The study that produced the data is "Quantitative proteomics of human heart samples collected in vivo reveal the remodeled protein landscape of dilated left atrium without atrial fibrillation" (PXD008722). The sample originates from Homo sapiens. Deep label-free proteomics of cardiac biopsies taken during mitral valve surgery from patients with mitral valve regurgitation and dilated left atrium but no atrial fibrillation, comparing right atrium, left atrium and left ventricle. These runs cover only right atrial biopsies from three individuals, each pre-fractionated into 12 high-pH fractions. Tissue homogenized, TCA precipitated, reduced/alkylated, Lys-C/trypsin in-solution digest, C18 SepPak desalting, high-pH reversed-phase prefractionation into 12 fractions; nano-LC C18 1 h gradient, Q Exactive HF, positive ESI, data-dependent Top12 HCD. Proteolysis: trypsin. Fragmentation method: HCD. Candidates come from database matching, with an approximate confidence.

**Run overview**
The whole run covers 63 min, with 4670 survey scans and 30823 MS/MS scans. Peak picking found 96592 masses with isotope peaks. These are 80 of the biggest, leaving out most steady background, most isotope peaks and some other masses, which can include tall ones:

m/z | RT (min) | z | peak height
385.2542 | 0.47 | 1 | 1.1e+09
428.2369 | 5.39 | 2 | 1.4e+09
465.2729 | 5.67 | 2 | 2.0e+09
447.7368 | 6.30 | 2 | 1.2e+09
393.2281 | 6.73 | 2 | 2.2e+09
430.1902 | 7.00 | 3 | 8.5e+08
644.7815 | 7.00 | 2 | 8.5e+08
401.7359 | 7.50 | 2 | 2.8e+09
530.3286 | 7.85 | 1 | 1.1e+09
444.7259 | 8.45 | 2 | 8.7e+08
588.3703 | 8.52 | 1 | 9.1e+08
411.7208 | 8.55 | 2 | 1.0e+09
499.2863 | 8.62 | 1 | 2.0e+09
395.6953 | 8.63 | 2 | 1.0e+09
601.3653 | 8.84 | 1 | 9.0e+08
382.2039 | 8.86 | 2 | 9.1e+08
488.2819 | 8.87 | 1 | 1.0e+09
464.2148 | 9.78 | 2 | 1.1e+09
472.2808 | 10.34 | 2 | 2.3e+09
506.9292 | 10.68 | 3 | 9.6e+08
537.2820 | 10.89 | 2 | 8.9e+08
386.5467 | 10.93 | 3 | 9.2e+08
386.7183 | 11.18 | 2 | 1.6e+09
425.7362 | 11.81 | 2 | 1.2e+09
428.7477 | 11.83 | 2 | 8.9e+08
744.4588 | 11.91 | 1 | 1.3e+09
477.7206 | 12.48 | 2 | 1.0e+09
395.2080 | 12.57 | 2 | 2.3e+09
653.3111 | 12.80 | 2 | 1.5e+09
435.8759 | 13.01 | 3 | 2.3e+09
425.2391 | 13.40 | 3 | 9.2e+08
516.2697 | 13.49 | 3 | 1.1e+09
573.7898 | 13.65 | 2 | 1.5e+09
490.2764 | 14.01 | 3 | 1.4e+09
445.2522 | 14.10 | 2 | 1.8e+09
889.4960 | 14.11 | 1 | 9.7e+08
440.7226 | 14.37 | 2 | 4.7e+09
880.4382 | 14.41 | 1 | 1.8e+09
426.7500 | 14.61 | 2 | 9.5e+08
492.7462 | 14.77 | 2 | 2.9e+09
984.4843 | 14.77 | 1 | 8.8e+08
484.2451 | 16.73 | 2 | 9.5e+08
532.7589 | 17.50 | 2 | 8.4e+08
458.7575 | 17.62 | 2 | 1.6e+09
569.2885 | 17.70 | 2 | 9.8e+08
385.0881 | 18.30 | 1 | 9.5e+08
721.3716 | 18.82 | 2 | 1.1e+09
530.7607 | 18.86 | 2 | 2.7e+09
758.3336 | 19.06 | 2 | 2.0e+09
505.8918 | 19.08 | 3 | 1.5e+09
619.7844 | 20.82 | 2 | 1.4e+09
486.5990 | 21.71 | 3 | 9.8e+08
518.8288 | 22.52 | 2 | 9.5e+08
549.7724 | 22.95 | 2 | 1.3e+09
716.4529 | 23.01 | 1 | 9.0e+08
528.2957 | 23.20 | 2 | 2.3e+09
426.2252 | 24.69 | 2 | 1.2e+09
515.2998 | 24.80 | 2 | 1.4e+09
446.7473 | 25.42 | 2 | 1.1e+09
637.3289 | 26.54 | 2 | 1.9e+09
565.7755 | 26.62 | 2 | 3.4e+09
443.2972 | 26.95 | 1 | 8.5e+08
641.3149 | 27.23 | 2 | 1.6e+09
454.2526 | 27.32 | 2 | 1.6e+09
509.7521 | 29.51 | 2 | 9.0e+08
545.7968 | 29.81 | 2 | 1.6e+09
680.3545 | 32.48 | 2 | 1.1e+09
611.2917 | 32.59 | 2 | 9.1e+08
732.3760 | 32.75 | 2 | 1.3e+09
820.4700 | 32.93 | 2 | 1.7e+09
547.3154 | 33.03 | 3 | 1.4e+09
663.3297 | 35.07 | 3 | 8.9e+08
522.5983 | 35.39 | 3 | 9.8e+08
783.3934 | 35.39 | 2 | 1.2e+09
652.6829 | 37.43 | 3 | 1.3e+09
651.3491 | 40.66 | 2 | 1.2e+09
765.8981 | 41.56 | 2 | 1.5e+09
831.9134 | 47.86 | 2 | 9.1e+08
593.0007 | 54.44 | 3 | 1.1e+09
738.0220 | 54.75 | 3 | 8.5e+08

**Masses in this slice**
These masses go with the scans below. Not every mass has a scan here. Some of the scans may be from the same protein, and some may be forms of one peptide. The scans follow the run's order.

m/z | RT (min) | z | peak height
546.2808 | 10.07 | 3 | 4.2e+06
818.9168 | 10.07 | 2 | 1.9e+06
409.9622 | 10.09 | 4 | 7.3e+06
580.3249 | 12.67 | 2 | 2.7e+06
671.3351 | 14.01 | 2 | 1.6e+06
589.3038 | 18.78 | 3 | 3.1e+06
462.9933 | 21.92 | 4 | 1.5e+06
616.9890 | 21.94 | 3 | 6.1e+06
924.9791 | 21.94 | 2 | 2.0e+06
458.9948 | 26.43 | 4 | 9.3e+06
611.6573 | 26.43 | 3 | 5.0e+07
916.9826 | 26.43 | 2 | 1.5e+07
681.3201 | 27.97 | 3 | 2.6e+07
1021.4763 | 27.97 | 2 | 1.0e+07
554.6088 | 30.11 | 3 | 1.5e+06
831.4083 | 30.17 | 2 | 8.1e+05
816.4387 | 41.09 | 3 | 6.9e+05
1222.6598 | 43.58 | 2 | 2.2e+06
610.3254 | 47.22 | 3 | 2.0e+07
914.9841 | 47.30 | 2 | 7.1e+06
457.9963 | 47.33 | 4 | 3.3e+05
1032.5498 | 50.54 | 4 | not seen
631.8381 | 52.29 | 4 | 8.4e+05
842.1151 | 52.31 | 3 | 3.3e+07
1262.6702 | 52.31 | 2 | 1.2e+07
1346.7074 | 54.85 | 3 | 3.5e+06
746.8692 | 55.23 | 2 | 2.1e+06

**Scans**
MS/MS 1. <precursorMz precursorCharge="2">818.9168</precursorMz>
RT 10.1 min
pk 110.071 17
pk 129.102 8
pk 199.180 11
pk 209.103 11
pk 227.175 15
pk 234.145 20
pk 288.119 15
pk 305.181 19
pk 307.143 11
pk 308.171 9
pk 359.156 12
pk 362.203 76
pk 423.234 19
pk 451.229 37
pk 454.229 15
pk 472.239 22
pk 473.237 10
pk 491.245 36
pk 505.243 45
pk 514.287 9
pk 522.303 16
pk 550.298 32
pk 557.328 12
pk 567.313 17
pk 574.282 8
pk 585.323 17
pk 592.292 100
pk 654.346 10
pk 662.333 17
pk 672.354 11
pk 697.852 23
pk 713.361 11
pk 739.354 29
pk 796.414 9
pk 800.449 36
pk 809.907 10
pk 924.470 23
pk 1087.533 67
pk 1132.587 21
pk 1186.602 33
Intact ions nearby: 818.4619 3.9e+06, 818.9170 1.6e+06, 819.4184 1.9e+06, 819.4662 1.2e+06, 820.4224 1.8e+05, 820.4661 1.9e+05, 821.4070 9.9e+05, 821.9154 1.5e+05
Top hit: IEAHVYGKPHPTC[+57.0215]K (very high)
Assignments:
pk 110.071 17 immonium H
pk 129.102 8 y1-H2O
pk 199.180 11 ?
pk 209.103 11 int. AH
pk 227.175 15 ?
pk 234.145 20 ?
pk 288.119 15 ?
pk 305.181 19 ?
pk 307.143 11 y2
pk 308.171 9 int. AHV
pk 359.156 12 ?
pk 362.203 76 ?
pk 423.234 19 a4
pk 451.229 37 b4
pk 454.229 15 y8-NH3^2
pk 472.239 22 ?
pk 473.237 10 ?
pk 491.245 36 ?
pk 505.243 45 y4
pk 514.287 9 ?
pk 522.303 16 a5
pk 550.298 32 b5
pk 557.328 12 ?
pk 567.313 17 ?
pk 574.282 8 ?
pk 585.323 17 ?
pk 592.292 100 ?
pk 654.346 10 ?
pk 662.333 17 y11^2
pk 672.354 11 ?
pk 697.852 23 y12^2
pk 713.361 11 b6
pk 739.354 29 y6
pk 796.414 9 ?
pk 800.449 36 ?
pk 809.907 10 parent-H2O^2
pk 924.470 23 y8
pk 1087.533 67 y9
pk 1132.587 21 b10
pk 1186.602 33 y10

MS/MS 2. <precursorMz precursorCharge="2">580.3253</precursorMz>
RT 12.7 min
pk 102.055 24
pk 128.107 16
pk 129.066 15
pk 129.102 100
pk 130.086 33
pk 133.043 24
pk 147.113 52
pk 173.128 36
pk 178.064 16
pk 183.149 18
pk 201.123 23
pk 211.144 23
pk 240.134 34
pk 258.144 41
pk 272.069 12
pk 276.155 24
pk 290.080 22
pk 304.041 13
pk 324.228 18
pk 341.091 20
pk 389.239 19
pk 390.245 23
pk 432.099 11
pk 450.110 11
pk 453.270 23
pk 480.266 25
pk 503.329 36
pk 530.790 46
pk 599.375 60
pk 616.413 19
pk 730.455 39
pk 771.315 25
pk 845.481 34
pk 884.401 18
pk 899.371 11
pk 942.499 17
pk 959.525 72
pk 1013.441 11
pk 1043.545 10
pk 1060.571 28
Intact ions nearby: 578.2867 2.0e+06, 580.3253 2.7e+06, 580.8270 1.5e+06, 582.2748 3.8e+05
Top hit: VTNDNLLSRK (very high)
Assignments:
pk 102.055 24 ?
pk 128.107 16 ?
pk 129.066 15 ?
pk 129.102 100 y1-H2O
pk 130.086 33 y1-NH3
pk 133.043 24 ?
pk 147.113 52 y1
pk 173.128 36 a2
pk 178.064 16 ?
pk 183.149 18 ?
pk 201.123 23 b2
pk 211.144 23 ?
pk 240.134 34 ?
pk 258.144 41 ?
pk 272.069 12 ?
pk 276.155 24 ?
pk 290.080 22 ?
pk 304.041 13 ?
pk 324.228 18 ?
pk 341.091 20 ?
pk 389.239 19 ?
pk 390.245 23 y3
pk 432.099 11 ?
pk 450.110 11 ?
pk 453.270 23 ?
pk 480.266 25 y8^2
pk 503.329 36 y4
pk 530.790 46 y9^2
pk 599.375 60 ?
pk 616.413 19 y5
pk 730.455 39 y6
pk 771.315 25 ?
pk 845.481 34 y7
pk 884.401 18 ?
pk 899.371 11 ?
pk 942.499 17 y8-NH3
pk 959.525 72 y8
pk 1013.441 11 ?
pk 1043.545 10 y9-NH3
pk 1060.571 28 y9

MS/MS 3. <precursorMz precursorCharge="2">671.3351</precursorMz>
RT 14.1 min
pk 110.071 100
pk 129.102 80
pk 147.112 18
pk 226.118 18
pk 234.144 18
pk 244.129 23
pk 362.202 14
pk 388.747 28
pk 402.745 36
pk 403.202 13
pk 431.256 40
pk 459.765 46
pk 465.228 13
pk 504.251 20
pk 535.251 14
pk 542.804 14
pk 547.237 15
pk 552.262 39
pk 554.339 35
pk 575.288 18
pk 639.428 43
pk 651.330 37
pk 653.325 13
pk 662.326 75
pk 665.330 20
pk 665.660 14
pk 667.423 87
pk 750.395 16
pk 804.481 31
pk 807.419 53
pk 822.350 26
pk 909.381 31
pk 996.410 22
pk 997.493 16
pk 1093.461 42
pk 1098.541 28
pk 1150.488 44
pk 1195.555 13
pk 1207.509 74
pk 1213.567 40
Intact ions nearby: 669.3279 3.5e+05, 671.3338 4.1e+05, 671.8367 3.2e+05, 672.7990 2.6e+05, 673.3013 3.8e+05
Top hit: KDTW[+3.9949]GVVSSGSSK (high)
Assignments:
pk 110.071 100 ?
pk 129.102 80 y1-H2O
pk 147.112 18 y1
pk 226.118 18 b2-H2O
pk 234.144 18 y2
pk 244.129 23 b2
pk 362.202 14 ?
pk 388.747 28 ?
pk 402.745 36 ?
pk 403.202 13 ?
pk 431.256 40 ?
pk 459.765 46 ?
pk 465.228 13 y5
pk 504.251 20 ?
pk 535.251 14 b4
pk 542.804 14 ?
pk 547.237 15 ?
pk 552.262 39 y6
pk 554.339 35 ?
pk 575.288 18 ?
pk 639.428 43 ?
pk 651.330 37 y7
pk 653.325 13 ?
pk 662.326 75 parent-H2O^2
pk 665.330 20 ?
pk 665.660 14 ?
pk 667.423 87 ?
pk 750.395 16 y8
pk 804.481 31 ?
pk 807.419 53 y9
pk 822.350 26 ?
pk 909.381 31 ?
pk 996.410 22 ?
pk 997.493 16 y10
pk 1093.461 42 ?
pk 1098.541 28 y11
pk 1150.488 44 ?
pk 1195.555 13 b12
pk 1207.509 74 ?
pk 1213.567 40 y12

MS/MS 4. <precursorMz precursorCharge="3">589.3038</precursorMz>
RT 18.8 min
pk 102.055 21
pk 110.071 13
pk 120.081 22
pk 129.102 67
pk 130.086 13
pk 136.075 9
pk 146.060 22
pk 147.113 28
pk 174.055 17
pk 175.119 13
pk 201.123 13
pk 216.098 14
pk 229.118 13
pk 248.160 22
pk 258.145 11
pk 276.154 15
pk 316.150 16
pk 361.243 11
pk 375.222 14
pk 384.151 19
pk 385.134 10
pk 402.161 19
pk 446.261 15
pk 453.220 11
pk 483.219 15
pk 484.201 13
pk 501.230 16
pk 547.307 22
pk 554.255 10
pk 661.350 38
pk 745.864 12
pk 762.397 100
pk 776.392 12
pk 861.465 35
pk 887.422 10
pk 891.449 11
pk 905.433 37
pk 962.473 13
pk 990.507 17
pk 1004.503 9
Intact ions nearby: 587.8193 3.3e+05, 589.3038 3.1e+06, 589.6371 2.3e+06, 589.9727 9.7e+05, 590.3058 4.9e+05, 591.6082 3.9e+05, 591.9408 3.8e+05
Top hit: KKAEW[+3.9949]EEVTNTAVEK (moderate)
Assignments:
pk 102.055 21 immonium E
pk 110.071 13 ?
pk 120.081 22 ?
pk 129.102 67 b2^2
pk 130.086 13 y1-NH3
pk 136.075 9 ?
pk 146.060 22 ?
pk 147.113 28 y1
pk 174.055 17 ?
pk 175.119 13 ?
pk 201.123 13 int. VT
pk 216.098 14 int. TN
pk 229.118 13 int. EV
pk 248.160 22 ?
pk 258.145 11 y2-H2O
pk 276.154 15 y2
pk 316.150 16 ?
pk 361.243 11 ?
pk 375.222 14 y3
pk 384.151 19 ?
pk 385.134 10 ?
pk 402.161 19 ?
pk 446.261 15 y4
pk 453.220 11 b7^2
pk 483.219 15 ?
pk 484.201 13 ?
pk 501.230 16 ?
pk 547.307 22 y5
pk 554.255 10 ?
pk 661.350 38 y6
pk 745.864 12 ?
pk 762.397 100 y7
pk 776.392 12 b6
pk 861.465 35 y8
pk 887.422 10 b7-H2O
pk 891.449 11 ?
pk 905.433 37 b7
pk 962.473 13 ?
pk 990.507 17 y9
pk 1004.503 9 b8

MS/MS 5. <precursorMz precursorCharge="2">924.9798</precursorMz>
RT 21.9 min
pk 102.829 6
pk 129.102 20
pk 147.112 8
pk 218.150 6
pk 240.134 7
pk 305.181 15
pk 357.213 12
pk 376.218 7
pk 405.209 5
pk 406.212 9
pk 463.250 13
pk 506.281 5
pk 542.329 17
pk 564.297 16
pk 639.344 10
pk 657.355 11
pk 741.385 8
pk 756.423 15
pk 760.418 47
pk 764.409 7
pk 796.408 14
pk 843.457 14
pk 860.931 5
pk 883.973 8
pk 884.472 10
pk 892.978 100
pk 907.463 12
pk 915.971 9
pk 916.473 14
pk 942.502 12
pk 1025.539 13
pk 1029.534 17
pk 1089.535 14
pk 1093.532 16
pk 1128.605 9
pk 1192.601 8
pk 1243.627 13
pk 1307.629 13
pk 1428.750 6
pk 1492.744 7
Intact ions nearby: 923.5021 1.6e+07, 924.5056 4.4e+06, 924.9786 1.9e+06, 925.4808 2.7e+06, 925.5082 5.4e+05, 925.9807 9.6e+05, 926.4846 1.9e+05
Top hit: KEVGKDVWM[+15.9949]PVTSASAK (very high)
Assignments:
pk 102.829 6 ?
pk 129.102 20 y1-H2O
pk 147.112 8 y1
pk 218.150 6 y2
pk 240.134 7 b2-H2O
pk 305.181 15 y3
pk 357.213 12 b3
pk 376.218 7 y4
pk 405.209 5 ?
pk 406.212 9 ?
pk 463.250 13 y5
pk 506.281 5 ?
pk 542.329 17 b5
pk 564.297 16 y6
pk 639.344 10 b6-H2O
pk 657.355 11 b6
pk 741.385 8 ?
pk 756.423 15 b7
pk 760.418 47 y8
pk 764.409 7 y15-CH4SO^2
pk 796.408 14 y15^2
pk 843.457 14 y9-CH4SO
pk 860.931 5 y16^2
pk 883.973 8 ?
pk 884.472 10 ?
pk 892.978 100 parent-CH4SO^2
pk 907.463 12 ?
pk 915.971 9 parent-H2O^2
pk 916.473 14 parent-NH3^2
pk 942.502 12 b8
pk 1025.539 13 b9-CH4SO
pk 1029.534 17 y10-CH4SO
pk 1089.535 14 b9
pk 1093.532 16 y10
pk 1128.605 9 y11-CH4SO
pk 1192.601 8 y11
pk 1243.627 13 y12-CH4SO
pk 1307.629 13 y12
pk 1428.750 6 y14-CH4SO
pk 1492.744 7 y14

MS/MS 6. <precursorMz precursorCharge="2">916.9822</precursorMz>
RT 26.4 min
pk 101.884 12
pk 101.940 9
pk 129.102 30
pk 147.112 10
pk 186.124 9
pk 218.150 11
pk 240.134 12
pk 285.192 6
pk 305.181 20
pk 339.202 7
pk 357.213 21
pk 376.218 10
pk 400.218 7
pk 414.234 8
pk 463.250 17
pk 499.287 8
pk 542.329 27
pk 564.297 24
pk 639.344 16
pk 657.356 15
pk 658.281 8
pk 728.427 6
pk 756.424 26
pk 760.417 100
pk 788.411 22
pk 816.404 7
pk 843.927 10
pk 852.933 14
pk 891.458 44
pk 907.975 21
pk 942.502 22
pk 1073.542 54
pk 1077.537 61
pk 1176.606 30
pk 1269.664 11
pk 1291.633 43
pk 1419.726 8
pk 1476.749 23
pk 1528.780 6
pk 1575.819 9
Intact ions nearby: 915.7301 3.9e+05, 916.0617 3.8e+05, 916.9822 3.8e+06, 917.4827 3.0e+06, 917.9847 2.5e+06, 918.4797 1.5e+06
Against scan 5, the neutral mass is about 16.00 Da lighter. The peaks in common include scan 5's b8, y1, y2, y3, y4, y5, y6 and y8. Shifted by that mass: scan 5's b9 to 1073.542, y10 to 1077.537, y11 to 1176.606, y12 to 1291.633, y14 to 1476.749.
Top hit: KEVGKDVWMPVTSASAK (very high)
Assignments:
pk 101.884 12 ?
pk 101.940 9 ?
pk 129.102 30 y1-H2O
pk 147.112 10 y1
pk 186.124 9 int. GK
pk 218.150 11 y2
pk 240.134 12 b2-H2O
pk 285.192 6 int. VGK
pk 305.181 20 y3
pk 339.202 7 b3-H2O
pk 357.213 21 b3
pk 376.218 10 y4
pk 400.218 7 int. VGKD
pk 414.234 8 b4
pk 463.250 17 y5
pk 499.287 8 ?
pk 542.329 27 b5
pk 564.297 24 y6
pk 639.344 16 b6-H2O
pk 657.356 15 b6
pk 658.281 8 ?
pk 728.427 6 a7
pk 756.424 26 b7
pk 760.417 100 y8
pk 788.411 22 y15^2
pk 816.404 7 ?
pk 843.927 10 b16^2
pk 852.933 14 y16^2
pk 891.458 44 y9
pk 907.975 21 parent-H2O^2
pk 942.502 22 b8
pk 1073.542 54 b9
pk 1077.537 61 y10
pk 1176.606 30 y11
pk 1269.664 11 b11
pk 1291.633 43 y12
pk 1419.726 8 y13
pk 1476.749 23 y14
pk 1528.780 6 b14
pk 1575.819 9 y15

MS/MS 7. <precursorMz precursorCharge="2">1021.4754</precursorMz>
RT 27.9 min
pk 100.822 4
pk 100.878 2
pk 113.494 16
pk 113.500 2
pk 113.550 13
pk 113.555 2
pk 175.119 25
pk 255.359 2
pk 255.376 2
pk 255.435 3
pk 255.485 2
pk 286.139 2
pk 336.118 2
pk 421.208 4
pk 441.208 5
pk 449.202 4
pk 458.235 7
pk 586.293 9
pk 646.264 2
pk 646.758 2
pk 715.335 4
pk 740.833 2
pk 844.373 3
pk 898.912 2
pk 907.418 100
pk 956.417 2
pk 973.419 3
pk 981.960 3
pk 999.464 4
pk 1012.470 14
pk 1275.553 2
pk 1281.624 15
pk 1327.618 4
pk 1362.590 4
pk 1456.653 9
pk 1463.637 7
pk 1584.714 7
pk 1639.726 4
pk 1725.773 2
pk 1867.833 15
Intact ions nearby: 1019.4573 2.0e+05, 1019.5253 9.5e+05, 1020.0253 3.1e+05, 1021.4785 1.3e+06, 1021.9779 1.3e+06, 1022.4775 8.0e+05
Top hit: IDGYITSYREEEQPADR (very high)
Assignments:
pk 100.822 4 ?
pk 100.878 2 ?
pk 113.494 16 ?
pk 113.500 2 ?
pk 113.550 13 ?
pk 113.555 2 ?
pk 175.119 25 y1
pk 255.359 2 ?
pk 255.376 2 ?
pk 255.435 3 ?
pk 255.485 2 ?
pk 286.139 2 b3
pk 336.118 2 int. DGY
pk 421.208 4 a4
pk 441.208 5 y4-NH3
pk 449.202 4 b4
pk 458.235 7 y4
pk 586.293 9 y5
pk 646.264 2 ?
pk 646.758 2 ?
pk 715.335 4 y6
pk 740.833 2 y12^2
pk 844.373 3 y7
pk 898.912 2 y15-NH3^2
pk 907.418 100 y15^2
pk 956.417 2 y16-NH3^2
pk 973.419 3 y8
pk 981.960 3 ?
pk 999.464 4 ?
pk 1012.470 14 parent-H2O^2
pk 1275.553 2 y10-NH3
pk 1281.624 15 ?
pk 1327.618 4 b11
pk 1362.590 4 y11-NH3
pk 1456.653 9 b12
pk 1463.637 7 y12-NH3
pk 1584.714 7 b13
pk 1639.726 4 ?
pk 1725.773 2 ?
pk 1867.833 15 b16

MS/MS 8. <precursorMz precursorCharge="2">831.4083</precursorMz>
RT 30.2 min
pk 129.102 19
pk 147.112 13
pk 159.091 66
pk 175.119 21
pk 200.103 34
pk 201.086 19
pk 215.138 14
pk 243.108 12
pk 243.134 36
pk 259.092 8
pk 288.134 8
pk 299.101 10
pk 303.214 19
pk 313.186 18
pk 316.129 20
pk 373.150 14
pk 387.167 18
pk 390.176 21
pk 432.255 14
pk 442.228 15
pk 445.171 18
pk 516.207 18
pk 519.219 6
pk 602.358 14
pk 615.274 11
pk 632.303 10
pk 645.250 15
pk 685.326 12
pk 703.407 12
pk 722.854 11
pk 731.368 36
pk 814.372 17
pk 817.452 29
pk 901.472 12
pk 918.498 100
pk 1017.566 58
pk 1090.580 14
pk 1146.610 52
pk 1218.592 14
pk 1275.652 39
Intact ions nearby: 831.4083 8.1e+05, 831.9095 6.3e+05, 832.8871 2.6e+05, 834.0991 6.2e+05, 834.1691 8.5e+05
Top hit: AEWEEVTNTAVEKR (very high)
Assignments:
pk 129.102 19 ?
pk 147.112 13 ?
pk 159.091 66 immonium W
pk 175.119 21 y1
pk 200.103 34 ?
pk 201.086 19 b2
pk 215.138 14 ?
pk 243.108 12 ?
pk 243.134 36 ?
pk 259.092 8 int. EE
pk 288.134 8 int. EW-CO
pk 299.101 10 ?
pk 303.214 19 y2
pk 313.186 18 ?
pk 316.129 20 int. EW
pk 373.150 14 ?
pk 387.167 18 b3
pk 390.176 21 ?
pk 432.255 14 y3
pk 442.228 15 ?
pk 445.171 18 int. EWE
pk 516.207 18 b4
pk 519.219 6 ?
pk 602.358 14 y5
pk 615.274 11 ?
pk 632.303 10 ?
pk 645.250 15 b5
pk 685.326 12 ?
pk 703.407 12 y6
pk 722.854 11 y12-NH3^2
pk 731.368 36 y12^2
pk 814.372 17 ?
pk 817.452 29 y7
pk 901.472 12 y8-NH3
pk 918.498 100 y8
pk 1017.566 58 y9
pk 1090.580 14 ?
pk 1146.610 52 y10
pk 1218.592 14 ?
pk 1275.652 39 y11

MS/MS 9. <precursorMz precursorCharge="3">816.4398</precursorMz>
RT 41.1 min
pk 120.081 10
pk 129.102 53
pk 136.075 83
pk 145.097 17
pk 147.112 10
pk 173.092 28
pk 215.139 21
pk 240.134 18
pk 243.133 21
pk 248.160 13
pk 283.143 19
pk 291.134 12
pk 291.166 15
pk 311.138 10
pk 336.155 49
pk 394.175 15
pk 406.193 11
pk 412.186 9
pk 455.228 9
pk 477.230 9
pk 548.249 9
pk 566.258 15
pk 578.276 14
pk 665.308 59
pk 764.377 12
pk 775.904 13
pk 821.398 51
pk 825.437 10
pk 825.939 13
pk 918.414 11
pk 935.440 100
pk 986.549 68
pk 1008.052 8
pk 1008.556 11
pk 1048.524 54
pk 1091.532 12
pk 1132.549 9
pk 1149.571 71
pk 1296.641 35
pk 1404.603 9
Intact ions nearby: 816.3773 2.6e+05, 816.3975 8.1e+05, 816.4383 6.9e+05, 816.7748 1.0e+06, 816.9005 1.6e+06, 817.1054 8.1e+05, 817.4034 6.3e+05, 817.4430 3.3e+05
Top hit: IEW[+3.9949]SKNETVIEKPTDALQITK (low)
Assignments:
pk 120.081 10 ?
pk 129.102 53 y1-H2O
pk 136.075 83 ?
pk 145.097 17 ?
pk 147.112 10 y1
pk 173.092 28 ?
pk 215.139 21 a2
pk 240.134 18 ?
pk 243.133 21 b2
pk 248.160 13 y2
pk 283.143 19 ?
pk 291.134 12 ?
pk 291.166 15 ?
pk 311.138 10 ?
pk 336.155 49 ?
pk 394.175 15 ?
pk 406.193 11 ?
pk 412.186 9 ?
pk 455.228 9 ?
pk 477.230 9 ?
pk 548.249 9 ?
pk 566.258 15 ?
pk 578.276 14 ?
pk 665.308 59 ?
pk 764.377 12 ?
pk 775.904 13 ?
pk 821.398 51 ?
pk 825.437 10 ?
pk 825.939 13 ?
pk 918.414 11 ?
pk 935.440 100 ?
pk 986.549 68 y9
pk 1008.052 8 y18^2
pk 1008.556 11 y18^2 iso1
pk 1048.524 54 ?
pk 1091.532 12 b9
pk 1132.549 9 ?
pk 1149.571 71 ?
pk 1296.641 35 ?
pk 1404.603 9 ?

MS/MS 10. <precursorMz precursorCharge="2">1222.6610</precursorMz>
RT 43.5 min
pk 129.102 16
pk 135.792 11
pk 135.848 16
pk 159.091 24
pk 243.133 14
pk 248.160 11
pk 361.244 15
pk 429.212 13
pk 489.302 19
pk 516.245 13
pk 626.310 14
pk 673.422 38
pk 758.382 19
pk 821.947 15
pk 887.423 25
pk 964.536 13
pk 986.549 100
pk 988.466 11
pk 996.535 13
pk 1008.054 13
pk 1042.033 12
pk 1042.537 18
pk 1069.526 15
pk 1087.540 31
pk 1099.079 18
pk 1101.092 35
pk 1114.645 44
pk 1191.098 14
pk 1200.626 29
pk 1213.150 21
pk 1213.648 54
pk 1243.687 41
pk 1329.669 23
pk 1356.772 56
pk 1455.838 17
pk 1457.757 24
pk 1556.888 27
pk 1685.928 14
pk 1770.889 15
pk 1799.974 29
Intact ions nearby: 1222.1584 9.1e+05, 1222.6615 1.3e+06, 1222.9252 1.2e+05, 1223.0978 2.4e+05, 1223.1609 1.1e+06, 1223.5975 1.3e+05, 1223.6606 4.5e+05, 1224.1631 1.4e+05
Top hit: IEWSKNETVIEKPTDALQITK with an M+1 precursor (very high)
Assignments:
pk 129.102 16 y1-H2O
pk 135.792 11 ?
pk 135.848 16 ?
pk 159.091 24 immonium W
pk 243.133 14 b2
pk 248.160 11 y2
pk 361.244 15 y3
pk 429.212 13 b3
pk 489.302 19 y4
pk 516.245 13 b4
pk 626.310 14 int. PTDALQ
pk 673.422 38 y6
pk 758.382 19 b6
pk 821.947 15 ?
pk 887.423 25 b7
pk 964.536 13 y17^2
pk 986.549 100 y9
pk 988.466 11 b8
pk 996.535 13 ?
pk 1008.054 13 y18^2
pk 1042.033 12 b18^2
pk 1042.537 18 b18^2 iso1
pk 1069.526 15 b9-H2O
pk 1087.540 31 b9
pk 1099.079 18 ?
pk 1101.092 35 y19^2
pk 1114.645 44 y10
pk 1191.098 14 ?
pk 1200.626 29 b10
pk 1213.150 21 parent-H2O^2
pk 1213.648 54 parent-NH3^2
pk 1243.687 41 y11
pk 1329.669 23 b11
pk 1356.772 56 y12
pk 1455.838 17 y13
pk 1457.757 24 b12
pk 1556.888 27 y14
pk 1685.928 14 y15
pk 1770.889 15 b15
pk 1799.974 29 y16

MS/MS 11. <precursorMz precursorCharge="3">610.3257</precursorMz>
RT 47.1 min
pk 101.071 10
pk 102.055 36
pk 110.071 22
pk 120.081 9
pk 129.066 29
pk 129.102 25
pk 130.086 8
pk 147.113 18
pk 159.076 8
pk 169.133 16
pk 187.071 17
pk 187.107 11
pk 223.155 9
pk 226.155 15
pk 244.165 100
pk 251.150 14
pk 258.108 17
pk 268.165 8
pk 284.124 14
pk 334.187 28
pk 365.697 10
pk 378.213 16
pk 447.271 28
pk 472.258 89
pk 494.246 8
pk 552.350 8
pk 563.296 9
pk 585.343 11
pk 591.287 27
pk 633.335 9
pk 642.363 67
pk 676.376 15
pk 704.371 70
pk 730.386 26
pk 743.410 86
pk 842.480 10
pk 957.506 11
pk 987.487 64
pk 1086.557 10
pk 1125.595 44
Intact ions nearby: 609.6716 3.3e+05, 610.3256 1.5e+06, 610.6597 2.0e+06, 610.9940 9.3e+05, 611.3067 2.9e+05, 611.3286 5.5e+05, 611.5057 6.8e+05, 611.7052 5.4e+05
Top hit: AGEPVHIPADVTGLPMPK (very high)
Assignments:
pk 101.071 10 a2
pk 102.055 36 immonium E
pk 110.071 22 immonium H
pk 120.081 9 ?
pk 129.066 29 b2
pk 129.102 25 y1-H2O
pk 130.086 8 y1-NH3
pk 147.113 18 y1
pk 159.076 8 int. TG
pk 169.133 16 ?
pk 187.071 17 int. GE
pk 187.107 11 ?
pk 223.155 9 int. HI-CO
pk 226.155 15 y2-H2O
pk 244.165 100 y2
pk 251.150 14 int. HI
pk 258.108 17 b3
pk 268.165 8 int. GLP
pk 284.124 14 int. GEP
pk 334.187 28 int. PVH
pk 365.697 10 ?
pk 378.213 16 ?
pk 447.271 28 int. PVHI
pk 472.258 89 y4
pk 494.246 8 b10^2
pk 552.350 8 ?
pk 563.296 9 y11^2
pk 585.343 11 y5
pk 591.287 27 b6
pk 633.335 9 ?
pk 642.363 67 y6
pk 676.376 15 a7
pk 704.371 70 b7
pk 730.386 26 ?
pk 743.410 86 y7
pk 842.480 10 y8
pk 957.506 11 y9
pk 987.487 64 b10
pk 1086.557 10 b11
pk 1125.595 44 y11

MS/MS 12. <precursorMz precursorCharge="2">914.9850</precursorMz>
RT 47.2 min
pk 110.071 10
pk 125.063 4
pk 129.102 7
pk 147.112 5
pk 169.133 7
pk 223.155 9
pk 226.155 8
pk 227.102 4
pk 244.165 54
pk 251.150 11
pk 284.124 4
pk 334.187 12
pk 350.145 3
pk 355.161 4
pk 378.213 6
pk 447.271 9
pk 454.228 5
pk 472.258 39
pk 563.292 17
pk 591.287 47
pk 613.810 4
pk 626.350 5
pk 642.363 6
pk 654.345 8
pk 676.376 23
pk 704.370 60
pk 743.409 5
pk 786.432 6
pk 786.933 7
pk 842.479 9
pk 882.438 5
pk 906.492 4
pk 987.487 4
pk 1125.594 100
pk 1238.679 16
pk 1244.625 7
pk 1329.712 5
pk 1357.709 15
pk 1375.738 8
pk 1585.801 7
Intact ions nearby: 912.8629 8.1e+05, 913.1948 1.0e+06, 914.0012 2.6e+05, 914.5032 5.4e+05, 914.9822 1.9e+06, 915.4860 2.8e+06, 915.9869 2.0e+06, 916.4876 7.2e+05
The same neutral mass as scan 11, in a different charge state and at about the same time. Recurring here: that scan's b10, y1, y2, y4, y6, y7, y8 and y11.
Top hit: AGEPVHIPADVTGLPMPK (very high)
Assignments:
pk 110.071 10 immonium H
pk 125.063 4 ?
pk 129.102 7 y1-H2O
pk 147.112 5 y1
pk 169.133 7 ?
pk 223.155 9 int. HI-CO
pk 226.155 8 y2-H2O
pk 227.102 4 int. EP
pk 244.165 54 y2
pk 251.150 11 int. HI
pk 284.124 4 int. GEP
pk 334.187 12 int. PVH
pk 350.145 3 ?
pk 355.161 4 b4
pk 378.213 6 ?
pk 447.271 9 int. PVHI
pk 454.228 5 b5
pk 472.258 39 y4
pk 563.292 17 a6
pk 591.287 47 b6
pk 613.810 4 b13-H2O^2
pk 626.350 5 ?
pk 642.363 6 y6
pk 654.345 8 ?
pk 676.376 23 a7
pk 704.370 60 b7
pk 743.409 5 y7
pk 786.432 6 y15^2
pk 786.933 7 y15^2 iso1
pk 842.479 9 y8
pk 882.438 5 ?
pk 906.492 4 ?
pk 987.487 4 b10
pk 1125.594 100 y11
pk 1238.679 16 y12
pk 1244.625 7 b13
pk 1329.712 5 a14
pk 1357.709 15 b14
pk 1375.738 8 y13
pk 1585.801 7 b16

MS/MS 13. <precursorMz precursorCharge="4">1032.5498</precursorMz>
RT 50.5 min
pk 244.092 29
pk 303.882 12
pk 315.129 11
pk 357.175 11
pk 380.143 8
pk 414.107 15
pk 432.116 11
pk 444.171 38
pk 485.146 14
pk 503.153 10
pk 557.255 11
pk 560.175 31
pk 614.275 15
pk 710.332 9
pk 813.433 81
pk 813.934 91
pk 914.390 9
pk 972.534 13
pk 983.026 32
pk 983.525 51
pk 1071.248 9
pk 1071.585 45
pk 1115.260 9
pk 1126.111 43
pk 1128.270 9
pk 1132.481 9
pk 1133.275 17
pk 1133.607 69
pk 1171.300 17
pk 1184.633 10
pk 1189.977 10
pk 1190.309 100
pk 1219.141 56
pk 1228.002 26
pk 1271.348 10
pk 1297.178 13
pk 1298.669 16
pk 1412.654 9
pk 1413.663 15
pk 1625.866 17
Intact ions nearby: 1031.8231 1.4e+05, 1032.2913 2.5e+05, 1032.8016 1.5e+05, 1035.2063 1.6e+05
Top hit: AENEIGIGEPSLPSRPVVAKDPIEPPGPPTNFRVVDTTK with an M+3 precursor (low)
Assignments:
pk 244.092 29 ?
pk 303.882 12 ?
pk 315.129 11 b3
pk 357.175 11 int. NEI
pk 380.143 8 ?
pk 414.107 15 ?
pk 432.116 11 ?
pk 444.171 38 b4
pk 485.146 14 ?
pk 503.153 10 ?
pk 557.255 11 b5
pk 560.175 31 ?
pk 614.275 15 b6
pk 710.332 9 b7-NH3
pk 813.433 81 y15^2
pk 813.934 91 y15^2 iso1
pk 914.390 9 ?
pk 972.534 13 ?
pk 983.026 32 y18^2
pk 983.525 51 y18^2 iso1
pk 1071.248 9 y30^3
pk 1071.585 45 y30^3 iso1
pk 1115.260 9 ?
pk 1126.111 43 ?
pk 1128.270 9 ?
pk 1132.481 9 ?
pk 1133.275 17 y32^3
pk 1133.607 69 y32^3 iso1
pk 1171.300 17 ?
pk 1184.633 10 ?
pk 1189.977 10 y34^3
pk 1190.309 100 y34^3 iso1
pk 1219.141 56 ?
pk 1228.002 26 ?
pk 1271.348 10 ?
pk 1297.178 13 ?
pk 1298.669 16 b25^2
pk 1412.654 9 ?
pk 1413.663 15 ?
pk 1625.866 17 y15

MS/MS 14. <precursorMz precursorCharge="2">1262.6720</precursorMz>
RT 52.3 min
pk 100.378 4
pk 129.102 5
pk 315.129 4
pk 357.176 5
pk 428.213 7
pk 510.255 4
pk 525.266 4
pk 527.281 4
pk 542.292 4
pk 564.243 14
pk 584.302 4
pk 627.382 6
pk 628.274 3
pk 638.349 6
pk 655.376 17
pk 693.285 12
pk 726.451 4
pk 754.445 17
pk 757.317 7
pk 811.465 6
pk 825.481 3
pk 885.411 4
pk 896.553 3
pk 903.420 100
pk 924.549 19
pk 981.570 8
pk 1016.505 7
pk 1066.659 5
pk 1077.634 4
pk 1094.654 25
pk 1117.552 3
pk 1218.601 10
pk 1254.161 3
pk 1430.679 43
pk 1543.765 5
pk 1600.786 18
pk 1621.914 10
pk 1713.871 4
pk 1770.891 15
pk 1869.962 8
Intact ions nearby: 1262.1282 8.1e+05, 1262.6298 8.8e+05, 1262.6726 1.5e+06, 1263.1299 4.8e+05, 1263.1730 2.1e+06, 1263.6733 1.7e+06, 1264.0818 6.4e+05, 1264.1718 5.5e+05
Top hit: VKAENIVGLGLPDTTIPIEC[+57.0215]QEK (very high)
Assignments:
pk 100.378 4 ?
pk 129.102 5 y1-H2O
pk 315.129 4 int. AEN
pk 357.176 5 int. ENI
pk 428.213 7 int. AENI
pk 510.255 4 ?
pk 525.266 4 b5-NH3
pk 527.281 4 ?
pk 542.292 4 b5
pk 564.243 14 y4
pk 584.302 4 ?
pk 627.382 6 a6
pk 628.274 3 int. PIEC[+57.0215]Q
pk 638.349 6 b6-NH3
pk 655.376 17 b6
pk 693.285 12 y5
pk 726.451 4 a7
pk 754.445 17 b7
pk 757.317 7 int. PIEC[+57.0215]QE
pk 811.465 6 b8
pk 825.481 3 ?
pk 885.411 4 y7-H2O
pk 896.553 3 a9
pk 903.420 100 y7
pk 924.549 19 b9
pk 981.570 8 b10
pk 1016.505 7 y8
pk 1066.659 5 a11
pk 1077.634 4 b11-NH3
pk 1094.654 25 b11
pk 1117.552 3 y9
pk 1218.601 10 y10
pk 1254.161 3 parent-NH3^2
pk 1430.679 43 y12
pk 1543.765 5 y13
pk 1600.786 18 y14
pk 1621.914 10 b16
pk 1713.871 4 y15
pk 1770.891 15 y16
pk 1869.962 8 y17

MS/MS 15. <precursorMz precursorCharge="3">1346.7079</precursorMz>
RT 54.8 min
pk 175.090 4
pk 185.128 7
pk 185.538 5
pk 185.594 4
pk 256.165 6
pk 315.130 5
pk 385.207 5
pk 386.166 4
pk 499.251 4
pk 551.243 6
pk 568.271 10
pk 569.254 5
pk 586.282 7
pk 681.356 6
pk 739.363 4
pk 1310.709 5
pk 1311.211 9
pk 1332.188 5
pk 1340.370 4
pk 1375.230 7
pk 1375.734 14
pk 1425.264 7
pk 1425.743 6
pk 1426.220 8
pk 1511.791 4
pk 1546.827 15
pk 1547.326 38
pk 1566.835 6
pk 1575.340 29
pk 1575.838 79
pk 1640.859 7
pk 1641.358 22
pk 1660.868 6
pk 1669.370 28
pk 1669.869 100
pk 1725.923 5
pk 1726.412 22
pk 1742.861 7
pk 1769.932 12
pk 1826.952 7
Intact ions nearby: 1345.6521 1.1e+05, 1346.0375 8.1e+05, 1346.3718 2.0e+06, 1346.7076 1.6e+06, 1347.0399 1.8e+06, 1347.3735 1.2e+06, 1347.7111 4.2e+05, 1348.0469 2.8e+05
Top hit: IAAENSIGMGPFVETSEALVIREPITVPERPEDLEVK with an M+2 precursor (high)
Assignments:
pk 175.090 4 ?
pk 185.128 7 b2
pk 185.538 5 ?
pk 185.594 4 ?
pk 256.165 6 b3
pk 315.130 5 int. AEN
pk 385.207 5 b4
pk 386.166 4 int. AAEN
pk 499.251 4 b5
pk 551.243 6 ?
pk 568.271 10 b6-H2O
pk 569.254 5 b6-NH3
pk 586.282 7 b6
pk 681.356 6 b7-H2O
pk 739.363 4 b8-NH3
pk 1310.709 5 ?
pk 1311.211 9 ?
pk 1332.188 5 ?
pk 1340.370 4 parent-NH3^3
pk 1375.230 7 y24^2
pk 1375.734 14 y24^2 iso1
pk 1425.264 7 ?
pk 1425.743 6 ?
pk 1426.220 8 ?
pk 1511.791 4 ?
pk 1546.827 15 y27^2
pk 1547.326 38 y27^2 iso1
pk 1566.835 6 y28-NH3^2
pk 1575.340 29 y28^2
pk 1575.838 79 y28^2 iso1
pk 1640.859 7 y29^2
pk 1641.358 22 y29^2 iso1
pk 1660.868 6 y30-NH3^2
pk 1669.370 28 y30^2
pk 1669.869 100 y30^2 iso1
pk 1725.923 5 y31^2
pk 1726.412 22 y31^2 iso1
pk 1742.861 7 ?
pk 1769.932 12 ?
pk 1826.952 7 ?

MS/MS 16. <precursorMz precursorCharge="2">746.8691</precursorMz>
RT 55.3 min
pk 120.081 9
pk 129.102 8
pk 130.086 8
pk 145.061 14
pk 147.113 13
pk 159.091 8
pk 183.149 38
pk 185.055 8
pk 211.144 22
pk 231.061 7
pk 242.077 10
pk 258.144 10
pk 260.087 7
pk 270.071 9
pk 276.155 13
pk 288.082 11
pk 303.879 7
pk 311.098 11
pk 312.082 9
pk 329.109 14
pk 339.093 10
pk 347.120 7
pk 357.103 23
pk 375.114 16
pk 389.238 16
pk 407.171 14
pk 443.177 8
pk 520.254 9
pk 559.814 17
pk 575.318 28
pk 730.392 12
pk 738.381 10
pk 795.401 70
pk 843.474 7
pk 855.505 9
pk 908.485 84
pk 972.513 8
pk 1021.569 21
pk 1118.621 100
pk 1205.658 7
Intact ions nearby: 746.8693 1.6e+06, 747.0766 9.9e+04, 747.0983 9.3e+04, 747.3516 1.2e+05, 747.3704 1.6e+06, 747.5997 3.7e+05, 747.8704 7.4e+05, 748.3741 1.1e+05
Top hit: DN[+0.9840]GSPILGYWLEK (very high)
Assignments:
pk 120.081 9 ?
pk 129.102 8 y1-H2O
pk 130.086 8 y1-NH3
pk 145.061 14 int. GS
pk 147.113 13 y1
pk 159.091 8 immonium W
pk 183.149 38 int. PI-CO
pk 185.055 8 ?
pk 211.144 22 int. PI
pk 231.061 7 b2
pk 242.077 10 ?
pk 258.144 10 y2-H2O
pk 260.087 7 a3
pk 270.071 9 b3-H2O
pk 276.155 13 y2
pk 288.082 11 b3
pk 303.879 7 ?
pk 311.098 11 ?
pk 312.082 9 ?
pk 329.109 14 ?
pk 339.093 10 ?
pk 347.120 7 a4
pk 357.103 23 b4-H2O
pk 375.114 16 b4
pk 389.238 16 y3
pk 407.171 14 int. GYW
pk 443.177 8 ?
pk 520.254 9 int. LGYW
pk 559.814 17 y9^2
pk 575.318 28 y4
pk 730.392 12 int. PILGYW
pk 738.381 10 y5
pk 795.401 70 y6
pk 843.474 7 ?
pk 855.505 9 ?
pk 908.485 84 y7
pk 972.513 8 ?
pk 1021.569 21 y8
pk 1118.621 100 y9
pk 1205.658 7 y10

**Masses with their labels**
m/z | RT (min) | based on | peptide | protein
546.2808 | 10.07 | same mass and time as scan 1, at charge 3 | IEAHVYGKPHPTC[+57.0215]K | TTN
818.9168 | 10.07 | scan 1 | IEAHVYGKPHPTC[+57.0215]K | TTN
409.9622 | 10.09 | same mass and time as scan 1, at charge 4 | IEAHVYGKPHPTC[+57.0215]K | TTN
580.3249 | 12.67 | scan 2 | VTNDNLLSRK | TTN
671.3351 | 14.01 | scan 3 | KDTW[+3.9949]GVVSSGSSK | TTN
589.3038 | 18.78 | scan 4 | KKAEW[+3.9949]EEVTNTAVEK (uncertain) | TTN, if the peptide is right
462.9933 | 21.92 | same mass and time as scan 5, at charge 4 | KEVGKDVWM[+15.9949]PVTSASAK | TTN
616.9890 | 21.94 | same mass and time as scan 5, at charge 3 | KEVGKDVWM[+15.9949]PVTSASAK | TTN
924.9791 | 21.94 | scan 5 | KEVGKDVWM[+15.9949]PVTSASAK | TTN
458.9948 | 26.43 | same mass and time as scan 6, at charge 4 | KEVGKDVWMPVTSASAK | TTN
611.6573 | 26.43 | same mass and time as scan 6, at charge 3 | KEVGKDVWMPVTSASAK | TTN
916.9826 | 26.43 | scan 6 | KEVGKDVWMPVTSASAK | TTN
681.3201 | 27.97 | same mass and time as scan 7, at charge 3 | IDGYITSYREEEQPADR | TTN
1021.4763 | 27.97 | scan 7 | IDGYITSYREEEQPADR | TTN
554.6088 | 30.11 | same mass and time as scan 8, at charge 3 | AEWEEVTNTAVEKR | TTN
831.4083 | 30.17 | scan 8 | AEWEEVTNTAVEKR | TTN
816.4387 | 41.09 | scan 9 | IEW[+3.9949]SKNETVIEKPTDALQITK (only a guess) | TTN, if the peptide is right
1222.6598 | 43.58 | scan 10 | IEWSKNETVIEKPTDALQITK with an M+1 precursor | TTN
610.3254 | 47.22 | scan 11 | AGEPVHIPADVTGLPMPK | TTN
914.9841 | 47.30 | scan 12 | AGEPVHIPADVTGLPMPK | TTN
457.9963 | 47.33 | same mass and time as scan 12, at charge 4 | AGEPVHIPADVTGLPMPK | TTN
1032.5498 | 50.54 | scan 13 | AENEIGIGEPSLPSRPVVAKDPIEPPGPPTNFRVVDTTK with an M+3 precursor (uncertain) | TTN, if the peptide is right
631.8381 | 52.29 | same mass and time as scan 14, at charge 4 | VKAENIVGLGLPDTTIPIEC[+57.0215]QEK | TTN
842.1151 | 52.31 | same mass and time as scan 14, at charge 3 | VKAENIVGLGLPDTTIPIEC[+57.0215]QEK | TTN
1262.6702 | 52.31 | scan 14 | VKAENIVGLGLPDTTIPIEC[+57.0215]QEK | TTN
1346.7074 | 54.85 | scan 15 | IAAENSIGMGPFVETSEALVIREPITVPERPEDLEVK with an M+2 precursor | TTN
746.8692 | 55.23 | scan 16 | DN[+0.9840]GSPILGYWLEK | TTN

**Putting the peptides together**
- Scans 1, 2, 3, 5, 6, 7, 8, 10, 11, 12, 14, 15 and 16: 11 peptides of Titin (TTN, Q8WZ42). These scans cover residues 15855-15867, 16339-16377, 16471-16484, 17617-17653, 17693-17702, 17879-17895, 18409-18431, 18575-18587, 19757-19773 and 19845-19858 of its 34350 residues. Scans 4, 9 and 13 may belong here too.